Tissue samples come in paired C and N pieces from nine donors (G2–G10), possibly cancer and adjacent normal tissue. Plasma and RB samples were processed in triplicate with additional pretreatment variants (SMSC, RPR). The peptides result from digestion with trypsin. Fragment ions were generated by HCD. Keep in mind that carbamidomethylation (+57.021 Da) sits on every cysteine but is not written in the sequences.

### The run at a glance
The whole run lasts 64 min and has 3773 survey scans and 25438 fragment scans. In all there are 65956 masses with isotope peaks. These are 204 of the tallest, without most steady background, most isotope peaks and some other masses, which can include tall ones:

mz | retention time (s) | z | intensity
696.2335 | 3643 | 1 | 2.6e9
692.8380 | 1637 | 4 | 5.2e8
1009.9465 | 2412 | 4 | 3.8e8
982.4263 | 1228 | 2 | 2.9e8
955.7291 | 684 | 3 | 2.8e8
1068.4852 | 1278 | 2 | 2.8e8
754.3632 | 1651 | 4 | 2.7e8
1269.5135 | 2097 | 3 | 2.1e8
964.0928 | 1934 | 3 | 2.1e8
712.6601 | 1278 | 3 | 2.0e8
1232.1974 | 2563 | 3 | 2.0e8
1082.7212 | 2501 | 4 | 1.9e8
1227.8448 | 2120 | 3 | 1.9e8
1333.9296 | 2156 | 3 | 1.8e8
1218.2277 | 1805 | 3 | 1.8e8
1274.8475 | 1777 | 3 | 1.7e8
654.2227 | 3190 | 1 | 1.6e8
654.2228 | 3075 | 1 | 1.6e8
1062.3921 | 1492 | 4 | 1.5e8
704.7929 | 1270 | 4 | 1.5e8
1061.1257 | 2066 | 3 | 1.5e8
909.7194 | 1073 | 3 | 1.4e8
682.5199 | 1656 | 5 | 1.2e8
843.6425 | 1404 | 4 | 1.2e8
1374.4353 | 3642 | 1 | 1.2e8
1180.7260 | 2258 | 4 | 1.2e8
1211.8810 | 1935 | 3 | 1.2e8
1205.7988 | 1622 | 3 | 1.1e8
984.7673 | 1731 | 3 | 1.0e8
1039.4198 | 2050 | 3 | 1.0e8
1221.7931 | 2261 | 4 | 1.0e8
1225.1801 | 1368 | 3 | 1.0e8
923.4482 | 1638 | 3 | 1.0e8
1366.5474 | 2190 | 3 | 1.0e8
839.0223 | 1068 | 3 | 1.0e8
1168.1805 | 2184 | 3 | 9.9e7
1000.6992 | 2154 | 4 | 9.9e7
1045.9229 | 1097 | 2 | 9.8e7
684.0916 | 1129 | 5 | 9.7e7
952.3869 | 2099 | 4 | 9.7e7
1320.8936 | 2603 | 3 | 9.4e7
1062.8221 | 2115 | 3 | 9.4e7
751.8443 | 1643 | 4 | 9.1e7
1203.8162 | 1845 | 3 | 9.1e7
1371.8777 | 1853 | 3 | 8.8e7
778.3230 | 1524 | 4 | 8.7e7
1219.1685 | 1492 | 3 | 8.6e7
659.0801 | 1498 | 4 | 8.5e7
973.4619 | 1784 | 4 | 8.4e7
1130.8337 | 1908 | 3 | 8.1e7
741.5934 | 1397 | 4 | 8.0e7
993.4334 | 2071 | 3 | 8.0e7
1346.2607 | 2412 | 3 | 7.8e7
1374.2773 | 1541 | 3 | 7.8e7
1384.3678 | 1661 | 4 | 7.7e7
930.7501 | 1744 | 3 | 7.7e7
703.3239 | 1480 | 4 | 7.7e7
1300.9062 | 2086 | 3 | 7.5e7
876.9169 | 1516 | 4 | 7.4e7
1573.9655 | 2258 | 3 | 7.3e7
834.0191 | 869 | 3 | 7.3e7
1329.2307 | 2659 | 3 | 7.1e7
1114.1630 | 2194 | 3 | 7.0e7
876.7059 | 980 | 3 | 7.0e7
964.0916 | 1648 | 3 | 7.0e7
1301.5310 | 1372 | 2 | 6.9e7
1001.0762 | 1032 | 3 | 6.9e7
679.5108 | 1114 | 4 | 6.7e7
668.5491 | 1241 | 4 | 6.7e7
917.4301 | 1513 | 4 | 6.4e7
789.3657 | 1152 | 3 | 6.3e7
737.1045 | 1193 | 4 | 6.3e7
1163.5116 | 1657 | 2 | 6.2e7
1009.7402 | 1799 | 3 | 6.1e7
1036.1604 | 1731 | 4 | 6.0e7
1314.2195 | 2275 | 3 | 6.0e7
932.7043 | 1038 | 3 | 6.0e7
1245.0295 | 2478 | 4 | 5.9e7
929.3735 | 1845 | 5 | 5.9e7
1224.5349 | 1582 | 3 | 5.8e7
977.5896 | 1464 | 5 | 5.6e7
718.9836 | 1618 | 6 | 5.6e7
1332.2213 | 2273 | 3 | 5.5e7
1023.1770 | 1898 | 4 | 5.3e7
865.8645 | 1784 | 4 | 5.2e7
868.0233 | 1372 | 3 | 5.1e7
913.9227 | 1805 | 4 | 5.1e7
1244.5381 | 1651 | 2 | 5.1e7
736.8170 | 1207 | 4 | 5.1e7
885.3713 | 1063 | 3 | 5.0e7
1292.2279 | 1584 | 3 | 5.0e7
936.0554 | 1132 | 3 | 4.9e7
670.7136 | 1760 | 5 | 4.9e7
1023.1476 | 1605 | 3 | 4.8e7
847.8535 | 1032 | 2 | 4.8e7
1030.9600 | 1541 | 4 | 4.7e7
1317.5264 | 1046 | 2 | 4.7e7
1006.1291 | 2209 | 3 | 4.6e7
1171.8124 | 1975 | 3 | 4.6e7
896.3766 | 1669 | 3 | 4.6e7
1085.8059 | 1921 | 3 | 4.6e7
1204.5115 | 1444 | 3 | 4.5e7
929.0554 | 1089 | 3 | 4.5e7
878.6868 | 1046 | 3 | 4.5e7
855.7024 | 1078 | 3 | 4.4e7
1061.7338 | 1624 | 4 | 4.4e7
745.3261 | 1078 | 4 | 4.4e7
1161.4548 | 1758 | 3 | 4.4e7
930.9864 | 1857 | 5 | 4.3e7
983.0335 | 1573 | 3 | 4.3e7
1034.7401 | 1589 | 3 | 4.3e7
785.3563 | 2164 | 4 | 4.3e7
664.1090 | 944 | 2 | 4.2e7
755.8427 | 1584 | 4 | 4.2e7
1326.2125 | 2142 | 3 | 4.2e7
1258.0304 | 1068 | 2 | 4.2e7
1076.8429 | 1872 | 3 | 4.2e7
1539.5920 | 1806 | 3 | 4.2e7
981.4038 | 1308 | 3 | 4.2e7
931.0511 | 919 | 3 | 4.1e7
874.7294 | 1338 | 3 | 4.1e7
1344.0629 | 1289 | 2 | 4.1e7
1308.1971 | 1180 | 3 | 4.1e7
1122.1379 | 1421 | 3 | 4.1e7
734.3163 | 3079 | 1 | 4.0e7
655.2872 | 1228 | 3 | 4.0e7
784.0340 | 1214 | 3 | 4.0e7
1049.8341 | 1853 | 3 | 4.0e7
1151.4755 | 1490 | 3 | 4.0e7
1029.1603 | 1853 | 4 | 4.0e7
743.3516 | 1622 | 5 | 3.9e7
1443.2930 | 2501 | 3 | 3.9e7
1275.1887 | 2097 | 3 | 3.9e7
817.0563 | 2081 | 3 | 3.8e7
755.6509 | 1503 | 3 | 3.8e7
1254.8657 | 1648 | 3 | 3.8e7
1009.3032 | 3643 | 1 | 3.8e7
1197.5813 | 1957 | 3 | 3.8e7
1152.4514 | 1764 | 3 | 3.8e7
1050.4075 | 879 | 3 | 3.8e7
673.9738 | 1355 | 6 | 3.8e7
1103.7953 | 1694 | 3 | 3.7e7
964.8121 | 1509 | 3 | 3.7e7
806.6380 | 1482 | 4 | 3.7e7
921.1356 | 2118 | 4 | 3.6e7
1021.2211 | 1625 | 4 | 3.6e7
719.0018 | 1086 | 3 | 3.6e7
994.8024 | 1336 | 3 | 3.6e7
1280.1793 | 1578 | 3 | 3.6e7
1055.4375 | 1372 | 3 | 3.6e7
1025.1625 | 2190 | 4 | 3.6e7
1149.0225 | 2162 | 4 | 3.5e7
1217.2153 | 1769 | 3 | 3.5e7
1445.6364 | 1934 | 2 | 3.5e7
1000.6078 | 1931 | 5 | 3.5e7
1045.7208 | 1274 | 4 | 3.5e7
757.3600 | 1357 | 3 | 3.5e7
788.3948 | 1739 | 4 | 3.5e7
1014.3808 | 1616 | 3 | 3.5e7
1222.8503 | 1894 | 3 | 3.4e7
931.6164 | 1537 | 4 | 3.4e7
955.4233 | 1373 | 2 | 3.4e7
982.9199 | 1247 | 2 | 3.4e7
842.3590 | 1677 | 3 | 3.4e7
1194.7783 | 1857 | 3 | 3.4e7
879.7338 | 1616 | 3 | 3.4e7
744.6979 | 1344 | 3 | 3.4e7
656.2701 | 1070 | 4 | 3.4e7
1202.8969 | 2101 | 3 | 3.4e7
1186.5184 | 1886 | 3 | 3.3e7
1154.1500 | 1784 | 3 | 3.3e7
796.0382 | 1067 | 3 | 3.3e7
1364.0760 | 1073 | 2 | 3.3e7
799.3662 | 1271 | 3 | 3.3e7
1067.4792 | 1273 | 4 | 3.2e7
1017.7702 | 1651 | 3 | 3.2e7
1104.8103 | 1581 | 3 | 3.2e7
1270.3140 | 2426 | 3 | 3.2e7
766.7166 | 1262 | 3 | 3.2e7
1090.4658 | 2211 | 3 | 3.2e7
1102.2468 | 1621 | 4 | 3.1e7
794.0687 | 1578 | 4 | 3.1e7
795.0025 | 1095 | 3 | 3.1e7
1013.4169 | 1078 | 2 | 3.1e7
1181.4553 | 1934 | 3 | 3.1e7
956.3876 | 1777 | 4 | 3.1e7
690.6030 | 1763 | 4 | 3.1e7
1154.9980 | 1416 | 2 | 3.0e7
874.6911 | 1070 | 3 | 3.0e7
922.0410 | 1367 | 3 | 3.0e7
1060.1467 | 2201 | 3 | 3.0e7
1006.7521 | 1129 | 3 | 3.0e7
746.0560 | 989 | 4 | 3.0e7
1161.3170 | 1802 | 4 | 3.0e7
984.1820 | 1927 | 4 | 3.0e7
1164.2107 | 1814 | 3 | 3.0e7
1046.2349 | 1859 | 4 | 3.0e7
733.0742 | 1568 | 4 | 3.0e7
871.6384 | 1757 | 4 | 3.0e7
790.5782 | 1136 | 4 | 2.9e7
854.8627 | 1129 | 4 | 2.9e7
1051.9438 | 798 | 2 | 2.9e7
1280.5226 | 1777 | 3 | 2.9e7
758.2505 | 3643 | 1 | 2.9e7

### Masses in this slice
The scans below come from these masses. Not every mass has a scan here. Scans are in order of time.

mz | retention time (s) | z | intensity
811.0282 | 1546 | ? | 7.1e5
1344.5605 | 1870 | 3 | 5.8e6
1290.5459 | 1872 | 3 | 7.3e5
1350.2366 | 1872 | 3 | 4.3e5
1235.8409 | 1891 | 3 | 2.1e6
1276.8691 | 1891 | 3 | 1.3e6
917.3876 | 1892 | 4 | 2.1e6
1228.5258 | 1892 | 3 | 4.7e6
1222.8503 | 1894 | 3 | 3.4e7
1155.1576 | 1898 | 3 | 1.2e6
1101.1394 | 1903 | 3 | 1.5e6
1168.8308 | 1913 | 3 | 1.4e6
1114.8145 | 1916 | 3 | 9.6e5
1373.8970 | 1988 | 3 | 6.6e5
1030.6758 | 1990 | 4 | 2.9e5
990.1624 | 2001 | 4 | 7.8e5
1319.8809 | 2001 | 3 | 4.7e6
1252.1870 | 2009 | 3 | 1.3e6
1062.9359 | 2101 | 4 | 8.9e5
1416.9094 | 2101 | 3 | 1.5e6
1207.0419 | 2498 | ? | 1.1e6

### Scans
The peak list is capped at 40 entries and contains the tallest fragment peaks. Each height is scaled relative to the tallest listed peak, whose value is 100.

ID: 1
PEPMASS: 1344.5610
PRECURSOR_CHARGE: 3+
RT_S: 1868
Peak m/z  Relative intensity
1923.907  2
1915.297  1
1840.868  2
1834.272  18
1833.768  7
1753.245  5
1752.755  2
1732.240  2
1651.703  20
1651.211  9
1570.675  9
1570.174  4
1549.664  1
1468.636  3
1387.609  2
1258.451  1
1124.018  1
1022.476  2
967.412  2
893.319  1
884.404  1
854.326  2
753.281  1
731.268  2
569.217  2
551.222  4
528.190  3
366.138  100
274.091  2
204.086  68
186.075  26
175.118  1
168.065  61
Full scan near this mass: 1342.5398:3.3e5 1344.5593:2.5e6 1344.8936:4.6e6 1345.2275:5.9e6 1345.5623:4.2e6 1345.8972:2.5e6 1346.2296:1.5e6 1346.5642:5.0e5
Fragment matches: {"HexHexNAc": 366.138, "HexNAc": 204.086, "HexNAc-2H2O": 168.065, "HexNAc-H2O": 186.075, "y4": 551.222, "Hex2HexNAc": 528.190, "y7": 854.326, "Y1²⁺": 1022.476, "Y0": 1840.868, "y8": 967.412, "y6": 753.281, "y1": 175.118, "Y2²⁺": 1124.018}
Best hit: YLPVN[Glycan:HexNAc6Hex6]SSLLTSDCSER [high, 90%]

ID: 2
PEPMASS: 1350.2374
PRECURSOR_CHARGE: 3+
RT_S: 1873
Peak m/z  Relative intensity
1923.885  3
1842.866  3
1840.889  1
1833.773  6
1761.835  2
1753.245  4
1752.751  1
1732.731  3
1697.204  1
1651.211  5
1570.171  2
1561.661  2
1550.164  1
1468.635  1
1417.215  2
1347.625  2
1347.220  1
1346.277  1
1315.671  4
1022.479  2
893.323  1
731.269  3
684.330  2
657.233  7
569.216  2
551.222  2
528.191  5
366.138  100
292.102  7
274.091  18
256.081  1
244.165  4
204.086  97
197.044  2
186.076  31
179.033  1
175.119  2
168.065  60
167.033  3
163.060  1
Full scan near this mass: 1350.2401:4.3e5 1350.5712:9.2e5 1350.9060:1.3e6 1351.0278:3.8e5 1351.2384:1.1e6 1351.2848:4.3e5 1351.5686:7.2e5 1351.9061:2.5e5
Fragment matches: none made
Best hit: no confident match

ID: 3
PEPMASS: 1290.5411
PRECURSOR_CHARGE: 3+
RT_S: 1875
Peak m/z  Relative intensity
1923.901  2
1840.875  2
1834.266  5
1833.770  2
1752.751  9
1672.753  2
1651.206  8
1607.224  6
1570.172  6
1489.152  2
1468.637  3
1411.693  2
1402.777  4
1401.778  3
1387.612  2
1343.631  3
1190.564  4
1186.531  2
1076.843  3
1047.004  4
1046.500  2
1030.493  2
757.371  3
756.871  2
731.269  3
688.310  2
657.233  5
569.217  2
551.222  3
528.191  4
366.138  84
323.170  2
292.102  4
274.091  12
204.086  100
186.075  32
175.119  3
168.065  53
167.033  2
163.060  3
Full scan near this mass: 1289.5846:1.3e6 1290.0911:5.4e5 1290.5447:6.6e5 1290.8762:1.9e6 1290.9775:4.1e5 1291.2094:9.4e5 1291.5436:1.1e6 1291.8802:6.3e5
Fragment matches: none made
Best hit: no reliable match

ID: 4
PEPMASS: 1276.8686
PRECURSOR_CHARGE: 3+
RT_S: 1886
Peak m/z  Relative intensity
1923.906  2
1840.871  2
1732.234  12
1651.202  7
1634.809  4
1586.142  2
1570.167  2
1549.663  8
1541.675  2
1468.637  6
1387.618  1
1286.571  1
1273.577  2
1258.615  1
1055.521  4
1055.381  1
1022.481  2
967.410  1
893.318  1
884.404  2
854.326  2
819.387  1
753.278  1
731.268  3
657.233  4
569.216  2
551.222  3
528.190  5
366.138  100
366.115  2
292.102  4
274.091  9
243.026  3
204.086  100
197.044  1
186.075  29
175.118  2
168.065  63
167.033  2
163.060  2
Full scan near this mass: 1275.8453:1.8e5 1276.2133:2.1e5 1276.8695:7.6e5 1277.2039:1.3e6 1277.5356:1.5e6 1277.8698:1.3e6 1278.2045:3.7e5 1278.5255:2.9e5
Fragment matches: {"HexNAc": 204.086, "HexHexNAc": 366.138, "HexNAc-2H2O": 168.065, "HexNAc-H2O": 186.075, "Hex2HexNAc": 528.190, "y4": 551.222, "Y0": 1840.871, "y7": 854.326, "Y1²⁺": 1022.481, "y1": 175.118, "y8": 967.410, "y6": 753.278}
Best hit: YLPVNSSLLTSDCSER carrying about 1988 Da of N-glycan of unsettled composition [high, 90%]

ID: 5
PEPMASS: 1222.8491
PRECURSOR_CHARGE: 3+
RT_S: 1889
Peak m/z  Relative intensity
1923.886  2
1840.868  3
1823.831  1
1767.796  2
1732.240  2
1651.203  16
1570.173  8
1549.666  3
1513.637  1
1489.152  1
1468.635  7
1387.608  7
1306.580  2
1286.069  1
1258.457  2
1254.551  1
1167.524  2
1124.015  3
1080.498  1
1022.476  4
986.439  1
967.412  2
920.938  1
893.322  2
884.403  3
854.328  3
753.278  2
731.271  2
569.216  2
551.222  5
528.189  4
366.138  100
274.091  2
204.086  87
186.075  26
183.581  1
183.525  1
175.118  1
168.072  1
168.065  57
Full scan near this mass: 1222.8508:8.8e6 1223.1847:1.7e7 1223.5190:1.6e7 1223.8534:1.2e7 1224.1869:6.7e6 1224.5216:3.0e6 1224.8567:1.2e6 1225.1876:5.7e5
Fragment matches: {"HexHexNAc": 366.138, "HexNAc": 204.086, "HexNAc-2H2O": 168.065, "HexNAc-H2O": 186.075, "y4": 551.222, "Hex2HexNAc": 528.189, "Y1²⁺": 1022.476, "y7": 854.328, "Y2²⁺": 1124.015, "Y0": 1840.868, "y8": 967.412, "y6": 753.278, "y10": 1167.524, "y1": 175.118, "y11": 1254.551, "Y4²⁺": 1286.069, "Y0²⁺": 920.938, "y9": 1080.498}
Best hit: YLPVN[Glycan:HexNAc5Hex5]SSLLTSDCSER [high, 90%]

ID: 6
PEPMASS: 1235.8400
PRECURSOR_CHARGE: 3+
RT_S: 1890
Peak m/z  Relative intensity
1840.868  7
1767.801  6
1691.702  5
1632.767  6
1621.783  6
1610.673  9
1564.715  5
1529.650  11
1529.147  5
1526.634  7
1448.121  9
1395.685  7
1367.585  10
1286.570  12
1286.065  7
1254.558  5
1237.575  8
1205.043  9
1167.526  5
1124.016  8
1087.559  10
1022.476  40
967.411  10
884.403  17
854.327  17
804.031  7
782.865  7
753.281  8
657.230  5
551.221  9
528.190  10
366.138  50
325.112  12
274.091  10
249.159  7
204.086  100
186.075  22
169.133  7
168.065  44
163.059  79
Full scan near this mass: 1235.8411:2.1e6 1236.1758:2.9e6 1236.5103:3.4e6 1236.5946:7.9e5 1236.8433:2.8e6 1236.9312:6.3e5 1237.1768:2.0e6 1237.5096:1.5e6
Fragment matches: {"HexNAc": 204.086, "HexHexNAc": 366.138, "HexNAc-2H2O": 168.065, "Y1²⁺": 1022.476, "HexNAc-H2O": 186.075, "y7": 854.327, "Y4²⁺ M+1": 1286.570, "y5-NH3²⁺": 325.112, "y8": 967.411, "Hex2HexNAc": 528.190, "y4": 551.221, "Y3²⁺": 1205.043, "y6": 753.281, "Y2²⁺": 1124.016, "a2": 249.159, "Y4²⁺": 1286.065, "y14²⁺": 782.865, "Y0": 1840.868, "y11": 1254.558, "y10": 1167.526, "y14": 1564.715}
Best hit: YLPVNSSLLTSDCSER carrying about 1865 Da of N-glycan of unsettled composition [high, 90%]

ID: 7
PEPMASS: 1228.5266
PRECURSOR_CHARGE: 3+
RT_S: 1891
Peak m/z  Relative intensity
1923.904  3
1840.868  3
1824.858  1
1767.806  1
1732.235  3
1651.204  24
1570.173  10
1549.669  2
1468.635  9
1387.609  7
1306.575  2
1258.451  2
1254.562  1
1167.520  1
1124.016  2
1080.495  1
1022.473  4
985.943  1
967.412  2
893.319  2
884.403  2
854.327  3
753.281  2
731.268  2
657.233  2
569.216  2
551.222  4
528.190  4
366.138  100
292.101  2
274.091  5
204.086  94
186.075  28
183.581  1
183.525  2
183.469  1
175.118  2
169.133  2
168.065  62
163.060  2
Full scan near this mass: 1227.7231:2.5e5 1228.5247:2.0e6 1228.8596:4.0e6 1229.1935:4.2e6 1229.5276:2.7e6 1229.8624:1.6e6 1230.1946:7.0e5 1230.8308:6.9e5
Fragment matches: {"HexHexNAc": 366.138, "HexNAc": 204.086, "HexNAc-2H2O": 168.065, "HexNAc-H2O": 186.075, "NeuAc-H2O": 274.091, "y4": 551.222, "Y1²⁺": 1022.473, "Hex2HexNAc": 528.190, "y7": 854.327, "Y0": 1840.868, "y8": 967.412, "Y2²⁺": 1124.016, "HexHexNAcNeuAc": 657.233, "y1": 175.118, "NeuAc": 292.101, "y6": 753.281, "y11": 1254.562, "y9": 1080.495, "y10": 1167.520}
Best hit: YLPVNSSLLTSDCSER carrying about 1841 Da of N-glycan of unsettled composition, taking the precursor as the M+2 isotope peak [high, 90%]

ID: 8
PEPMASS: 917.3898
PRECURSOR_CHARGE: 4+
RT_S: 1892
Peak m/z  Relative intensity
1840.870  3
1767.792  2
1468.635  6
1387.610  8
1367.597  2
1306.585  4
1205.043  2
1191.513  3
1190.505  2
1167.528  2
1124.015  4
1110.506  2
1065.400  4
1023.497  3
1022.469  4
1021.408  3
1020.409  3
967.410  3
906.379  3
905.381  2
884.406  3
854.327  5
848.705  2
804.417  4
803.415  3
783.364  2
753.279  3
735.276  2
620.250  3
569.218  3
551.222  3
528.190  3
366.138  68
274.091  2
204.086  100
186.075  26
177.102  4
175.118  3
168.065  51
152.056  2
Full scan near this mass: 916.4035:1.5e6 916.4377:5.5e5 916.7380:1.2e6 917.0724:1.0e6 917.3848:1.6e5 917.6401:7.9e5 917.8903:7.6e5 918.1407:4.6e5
Fragment matches: {"HexNAc": 204.086, "HexHexNAc": 366.138, "HexNAc-2H2O": 168.065, "HexNAc-H2O": 186.075, "y7": 854.327, "Y1²⁺": 1022.469, "Y2²⁺": 1124.015, "y8": 967.410, "y4": 551.222, "Hex2HexNAc": 528.190, "Y0": 1840.870, "y6": 753.279, "y1": 175.118, "Y3²⁺": 1205.043, "y6-H2O": 735.276, "y10": 1167.528}
Best hit: YLPVN[Glycan:HexNAc5Hex5]SSLLTSDCSER [high, 90%]

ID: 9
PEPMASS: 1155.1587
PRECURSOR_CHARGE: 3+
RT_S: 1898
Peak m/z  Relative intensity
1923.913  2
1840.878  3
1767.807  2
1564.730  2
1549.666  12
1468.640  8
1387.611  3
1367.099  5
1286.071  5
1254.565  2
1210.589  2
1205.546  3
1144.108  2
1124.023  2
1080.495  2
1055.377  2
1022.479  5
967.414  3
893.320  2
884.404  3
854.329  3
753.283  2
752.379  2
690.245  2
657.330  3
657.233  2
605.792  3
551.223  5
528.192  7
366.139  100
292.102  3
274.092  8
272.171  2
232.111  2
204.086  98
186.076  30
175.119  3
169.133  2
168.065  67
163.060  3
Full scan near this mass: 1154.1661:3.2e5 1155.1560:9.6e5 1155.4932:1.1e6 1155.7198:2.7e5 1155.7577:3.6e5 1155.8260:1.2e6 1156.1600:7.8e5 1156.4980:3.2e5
Fragment matches: {"HexHexNAc": 366.139, "HexNAc": 204.086, "HexNAc-2H2O": 168.065, "HexNAc-H2O": 186.076, "Hex2HexNAc": 528.192, "y4": 551.223, "Y4²⁺": 1286.071, "Y1²⁺": 1022.479, "Y5²⁺": 1367.099, "y7": 854.329, "y1": 175.119, "Y0": 1840.878, "y8": 967.414, "b6-NH3": 657.330, "y14": 1564.730, "Y2²⁺": 1124.023, "y6": 753.283, "y11": 1254.565, "y9": 1080.495}
Best hit: YLPVNSSLLTSDCSER, glycosylated (about 1623 Da of glycan, composition uncertain) [high, 90%]

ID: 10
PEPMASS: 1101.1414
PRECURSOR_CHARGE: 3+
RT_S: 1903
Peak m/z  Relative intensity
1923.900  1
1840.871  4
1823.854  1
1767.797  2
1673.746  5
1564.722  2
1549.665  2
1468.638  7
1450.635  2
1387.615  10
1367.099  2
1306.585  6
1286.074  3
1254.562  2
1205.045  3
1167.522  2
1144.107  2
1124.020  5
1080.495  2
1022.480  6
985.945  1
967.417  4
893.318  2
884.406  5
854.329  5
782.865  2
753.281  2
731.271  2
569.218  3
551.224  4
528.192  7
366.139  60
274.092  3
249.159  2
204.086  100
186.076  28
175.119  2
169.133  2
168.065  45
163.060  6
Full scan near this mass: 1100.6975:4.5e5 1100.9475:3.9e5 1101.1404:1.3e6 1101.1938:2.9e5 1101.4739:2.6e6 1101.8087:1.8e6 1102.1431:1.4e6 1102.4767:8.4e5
Fragment matches: {"HexNAc": 204.086, "HexHexNAc": 366.139, "HexNAc-2H2O": 168.065, "HexNAc-H2O": 186.076, "Hex2HexNAc": 528.192, "Y1²⁺": 1022.480, "y7": 854.329, "Y2²⁺": 1124.020, "y4": 551.224, "y8": 967.417, "Y0": 1840.871, "Y4²⁺": 1286.074, "Y3²⁺": 1205.045, "y1": 175.119, "y14": 1564.722, "y6": 753.281, "y10": 1167.522, "y11": 1254.562, "y14²⁺": 782.865, "y13-NH3": 1450.635, "y9": 1080.495, "Y5²⁺": 1367.099, "a2": 249.159}
Best hit: YLPVNSSLLTSDCSER carrying about 1461 Da of N-glycan of unsettled composition [high, 90%]

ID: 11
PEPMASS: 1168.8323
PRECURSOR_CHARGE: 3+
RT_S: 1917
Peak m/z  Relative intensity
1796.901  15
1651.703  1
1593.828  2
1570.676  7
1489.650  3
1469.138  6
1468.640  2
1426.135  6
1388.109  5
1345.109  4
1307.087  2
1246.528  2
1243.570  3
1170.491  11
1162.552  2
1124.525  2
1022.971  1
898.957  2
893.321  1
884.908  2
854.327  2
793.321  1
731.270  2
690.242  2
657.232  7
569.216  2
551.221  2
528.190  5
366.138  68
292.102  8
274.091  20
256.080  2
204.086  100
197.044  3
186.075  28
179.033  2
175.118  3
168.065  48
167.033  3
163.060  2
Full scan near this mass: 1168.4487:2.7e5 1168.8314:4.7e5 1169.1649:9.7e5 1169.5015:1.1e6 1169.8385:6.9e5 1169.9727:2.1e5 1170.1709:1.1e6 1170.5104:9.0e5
Fragment matches: none made
Best hit: not identified

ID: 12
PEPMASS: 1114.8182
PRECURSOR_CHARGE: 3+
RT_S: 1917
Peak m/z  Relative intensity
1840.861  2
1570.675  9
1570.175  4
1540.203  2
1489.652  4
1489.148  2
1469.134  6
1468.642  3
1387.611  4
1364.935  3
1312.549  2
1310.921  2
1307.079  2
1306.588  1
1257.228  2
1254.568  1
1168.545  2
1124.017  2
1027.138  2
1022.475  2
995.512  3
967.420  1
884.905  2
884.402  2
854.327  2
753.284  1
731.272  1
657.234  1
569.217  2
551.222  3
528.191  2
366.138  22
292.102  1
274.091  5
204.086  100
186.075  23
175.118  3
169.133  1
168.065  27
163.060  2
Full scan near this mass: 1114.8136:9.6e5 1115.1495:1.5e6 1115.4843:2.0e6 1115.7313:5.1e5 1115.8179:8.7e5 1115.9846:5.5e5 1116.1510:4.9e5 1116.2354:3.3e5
Fragment matches: {"HexNAc": 204.086, "HexNAc-2H2O": 168.065, "HexNAc-H2O": 186.075, "HexHexNAc": 366.138, "y1": 175.118, "y4": 551.222, "y7": 854.327, "Y2²⁺": 1124.017, "Y1²⁺": 1022.475, "Hex2HexNAc": 528.191, "Y0": 1840.861, "y8": 967.420, "y6": 753.284, "y11": 1254.568}
Best hit: YLPVNSSLLTSDCSER carrying about 1502 Da of N-glycan of unsettled composition [high, 90%]

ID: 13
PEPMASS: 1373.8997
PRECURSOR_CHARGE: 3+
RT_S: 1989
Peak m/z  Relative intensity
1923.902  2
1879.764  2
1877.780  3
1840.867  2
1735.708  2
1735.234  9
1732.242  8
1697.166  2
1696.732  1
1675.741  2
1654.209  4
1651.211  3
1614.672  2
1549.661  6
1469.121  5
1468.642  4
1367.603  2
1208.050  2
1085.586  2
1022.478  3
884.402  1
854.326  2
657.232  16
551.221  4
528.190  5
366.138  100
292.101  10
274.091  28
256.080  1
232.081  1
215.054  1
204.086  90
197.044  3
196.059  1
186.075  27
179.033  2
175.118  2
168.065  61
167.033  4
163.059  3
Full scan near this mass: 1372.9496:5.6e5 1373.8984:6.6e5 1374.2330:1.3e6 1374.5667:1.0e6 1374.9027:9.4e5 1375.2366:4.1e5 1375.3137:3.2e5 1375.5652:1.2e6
Fragment matches: {"HexHexNAc": 366.138, "HexNAc": 204.086, "HexNAc-2H2O": 168.065, "NeuAc-H2O": 274.091, "HexNAc-H2O": 186.075, "HexHexNAcNeuAc": 657.232, "NeuAc": 292.101, "Hex2HexNAc": 528.190, "y4": 551.221, "Y1²⁺": 1022.478, "Y0": 1840.867, "y1": 175.118, "y7": 854.326}
Best hit: YLPVN[Glycan:HexNAc5Hex6NeuAc1]SSLLTSDCSER [high, 90%]

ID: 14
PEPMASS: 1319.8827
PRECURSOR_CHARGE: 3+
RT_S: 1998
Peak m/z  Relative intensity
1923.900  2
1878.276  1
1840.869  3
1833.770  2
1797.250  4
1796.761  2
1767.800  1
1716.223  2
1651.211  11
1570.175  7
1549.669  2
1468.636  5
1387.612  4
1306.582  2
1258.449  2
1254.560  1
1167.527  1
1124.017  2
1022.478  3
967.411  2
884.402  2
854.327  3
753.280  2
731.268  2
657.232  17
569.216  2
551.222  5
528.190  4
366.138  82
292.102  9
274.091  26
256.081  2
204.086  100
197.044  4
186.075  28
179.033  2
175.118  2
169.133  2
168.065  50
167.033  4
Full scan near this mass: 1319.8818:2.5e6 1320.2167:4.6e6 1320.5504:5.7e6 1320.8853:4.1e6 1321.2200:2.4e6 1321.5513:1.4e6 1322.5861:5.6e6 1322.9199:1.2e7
Fragment matches: {"HexNAc": 204.086, "HexHexNAc": 366.138, "HexNAc-2H2O": 168.065, "HexNAc-H2O": 186.075, "NeuAc-H2O": 274.091, "HexHexNAcNeuAc": 657.232, "NeuAc": 292.102, "y4": 551.222, "Hex2HexNAc": 528.190, "y7": 854.327, "Y0": 1840.869, "Y1²⁺": 1022.478, "y8": 967.411, "Y2²⁺": 1124.017, "y1": 175.118, "y6": 753.280, "y11": 1254.560, "y10": 1167.527}
Best hit: YLPVN[Glycan:HexNAc5Hex5NeuAc1]SSLLTSDCSER [high, 90%]

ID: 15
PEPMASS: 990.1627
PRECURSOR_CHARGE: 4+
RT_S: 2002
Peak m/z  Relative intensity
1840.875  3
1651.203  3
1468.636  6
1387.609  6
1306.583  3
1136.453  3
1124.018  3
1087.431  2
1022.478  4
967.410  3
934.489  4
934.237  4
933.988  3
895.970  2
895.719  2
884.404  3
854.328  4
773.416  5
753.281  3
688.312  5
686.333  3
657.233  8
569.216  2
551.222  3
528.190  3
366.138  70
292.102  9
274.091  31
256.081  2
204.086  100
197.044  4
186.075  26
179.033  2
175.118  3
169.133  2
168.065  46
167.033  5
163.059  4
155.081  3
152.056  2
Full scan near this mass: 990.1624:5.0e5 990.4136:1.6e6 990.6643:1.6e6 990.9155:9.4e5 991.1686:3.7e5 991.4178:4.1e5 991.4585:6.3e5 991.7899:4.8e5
Fragment matches: {"HexNAc": 204.086, "HexHexNAc": 366.138, "HexNAc-2H2O": 168.065, "NeuAc-H2O": 274.091, "HexNAc-H2O": 186.075, "NeuAc": 292.102, "HexHexNAcNeuAc": 657.233, "y7": 854.328, "Y1²⁺": 1022.478, "Hex2HexNAc": 528.190, "Y2²⁺": 1124.018, "y4": 551.222, "Y0": 1840.875, "y1": 175.118, "y8": 967.410, "y6": 753.281}
Best hit: YLPVN[Glycan:HexNAc5Hex5NeuAc1]SSLLTSDCSER [high, 90%]

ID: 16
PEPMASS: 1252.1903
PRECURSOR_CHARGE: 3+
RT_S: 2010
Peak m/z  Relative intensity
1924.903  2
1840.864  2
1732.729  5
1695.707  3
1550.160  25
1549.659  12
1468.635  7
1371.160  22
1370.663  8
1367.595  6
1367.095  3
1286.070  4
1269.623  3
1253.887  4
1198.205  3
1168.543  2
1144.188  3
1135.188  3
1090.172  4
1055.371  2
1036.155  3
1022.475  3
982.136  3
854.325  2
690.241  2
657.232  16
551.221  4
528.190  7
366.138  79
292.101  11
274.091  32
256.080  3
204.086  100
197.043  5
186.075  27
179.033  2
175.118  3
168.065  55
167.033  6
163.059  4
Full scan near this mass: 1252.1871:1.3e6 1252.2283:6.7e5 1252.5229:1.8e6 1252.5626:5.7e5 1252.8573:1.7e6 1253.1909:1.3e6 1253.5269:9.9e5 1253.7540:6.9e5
Fragment matches: {"HexNAc": 204.086, "HexHexNAc": 366.138, "HexNAc-2H2O": 168.065, "NeuAc-H2O": 274.091, "HexNAc-H2O": 186.075, "HexHexNAcNeuAc": 657.232, "NeuAc": 292.101, "Hex2HexNAc": 528.190, "Y5²⁺ M+1": 1367.595, "y4": 551.221, "Y4²⁺": 1286.070, "Y5²⁺": 1367.095, "y1": 175.118, "Y1²⁺": 1022.475, "y7": 854.325, "Y0": 1840.864}
Best hit: YLPVN[Glycan:HexNAc4Hex5NeuAc1]SSLLTSDCSER [high, 90%]

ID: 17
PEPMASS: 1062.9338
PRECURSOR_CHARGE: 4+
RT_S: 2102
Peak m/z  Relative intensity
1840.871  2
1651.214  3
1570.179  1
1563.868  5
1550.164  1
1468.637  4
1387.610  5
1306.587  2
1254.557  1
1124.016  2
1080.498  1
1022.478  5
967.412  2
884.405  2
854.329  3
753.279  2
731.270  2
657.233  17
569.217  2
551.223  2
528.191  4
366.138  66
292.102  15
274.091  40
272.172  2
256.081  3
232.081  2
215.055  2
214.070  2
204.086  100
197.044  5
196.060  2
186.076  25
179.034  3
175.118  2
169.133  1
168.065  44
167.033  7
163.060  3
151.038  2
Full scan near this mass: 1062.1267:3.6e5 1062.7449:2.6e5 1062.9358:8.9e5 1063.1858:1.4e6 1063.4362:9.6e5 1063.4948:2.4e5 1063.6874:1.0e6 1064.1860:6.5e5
Fragment matches: {"HexNAc": 204.086, "HexHexNAc": 366.138, "HexNAc-2H2O": 168.065, "NeuAc-H2O": 274.091, "HexNAc-H2O": 186.076, "HexHexNAcNeuAc": 657.233, "NeuAc": 292.102, "Y1²⁺": 1022.478, "Hex2HexNAc": 528.191, "y7": 854.329, "y1": 175.118, "y8": 967.412, "Y2²⁺": 1124.016, "y4": 551.223, "y6": 753.279, "Y0": 1840.871, "y11": 1254.557, "y9": 1080.498}
Best hit: YLPVN[Glycan:HexNAc5Hex5NeuAc2]SSLLTSDCSER [high, 90%]

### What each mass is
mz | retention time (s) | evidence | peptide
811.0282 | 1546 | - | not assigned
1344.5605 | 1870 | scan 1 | YLPVN[Glycan:HexNAc6Hex6]SSLLTSDCSER
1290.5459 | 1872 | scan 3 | not assigned
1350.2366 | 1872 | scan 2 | not assigned
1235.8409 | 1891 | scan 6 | YLPVNSSLLTSDCSER plus an N-glycan near 1865 Da; its composition is open
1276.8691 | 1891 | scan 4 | YLPVNSSLLTSDCSER carrying about 1988 Da of N-glycan of unsettled composition
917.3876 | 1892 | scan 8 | YLPVN[Glycan:HexNAc5Hex5]SSLLTSDCSER
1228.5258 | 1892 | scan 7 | YLPVNSSLLTSDCSER plus an N-glycan near 1841 Da; its composition is open, taking the precursor as the M+2 isotope peak
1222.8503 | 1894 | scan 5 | YLPVN[Glycan:HexNAc5Hex5]SSLLTSDCSER
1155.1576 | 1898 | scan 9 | YLPVNSSLLTSDCSER carrying about 1623 Da of N-glycan of unsettled composition
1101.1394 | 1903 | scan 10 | YLPVNSSLLTSDCSER plus an N-glycan near 1461 Da; its composition is open
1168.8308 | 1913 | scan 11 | not assigned
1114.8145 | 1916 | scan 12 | YLPVNSSLLTSDCSER with an N-glycan of about 1502 Da, composition not settled
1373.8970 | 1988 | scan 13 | YLPVN[Glycan:HexNAc5Hex6NeuAc1]SSLLTSDCSER
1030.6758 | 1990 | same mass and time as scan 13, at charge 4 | YLPVN[Glycan:HexNAc5Hex6NeuAc1]SSLLTSDCSER
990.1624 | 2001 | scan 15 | YLPVN[Glycan:HexNAc5Hex5NeuAc1]SSLLTSDCSER
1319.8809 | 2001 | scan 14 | YLPVN[Glycan:HexNAc5Hex5NeuAc1]SSLLTSDCSER
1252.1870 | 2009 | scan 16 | YLPVN[Glycan:HexNAc4Hex5NeuAc1]SSLLTSDCSER
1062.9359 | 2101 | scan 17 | YLPVN[Glycan:HexNAc5Hex5NeuAc2]SSLLTSDCSER
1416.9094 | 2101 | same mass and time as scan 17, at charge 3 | YLPVN[Glycan:HexNAc5Hex5NeuAc2]SSLLTSDCSER
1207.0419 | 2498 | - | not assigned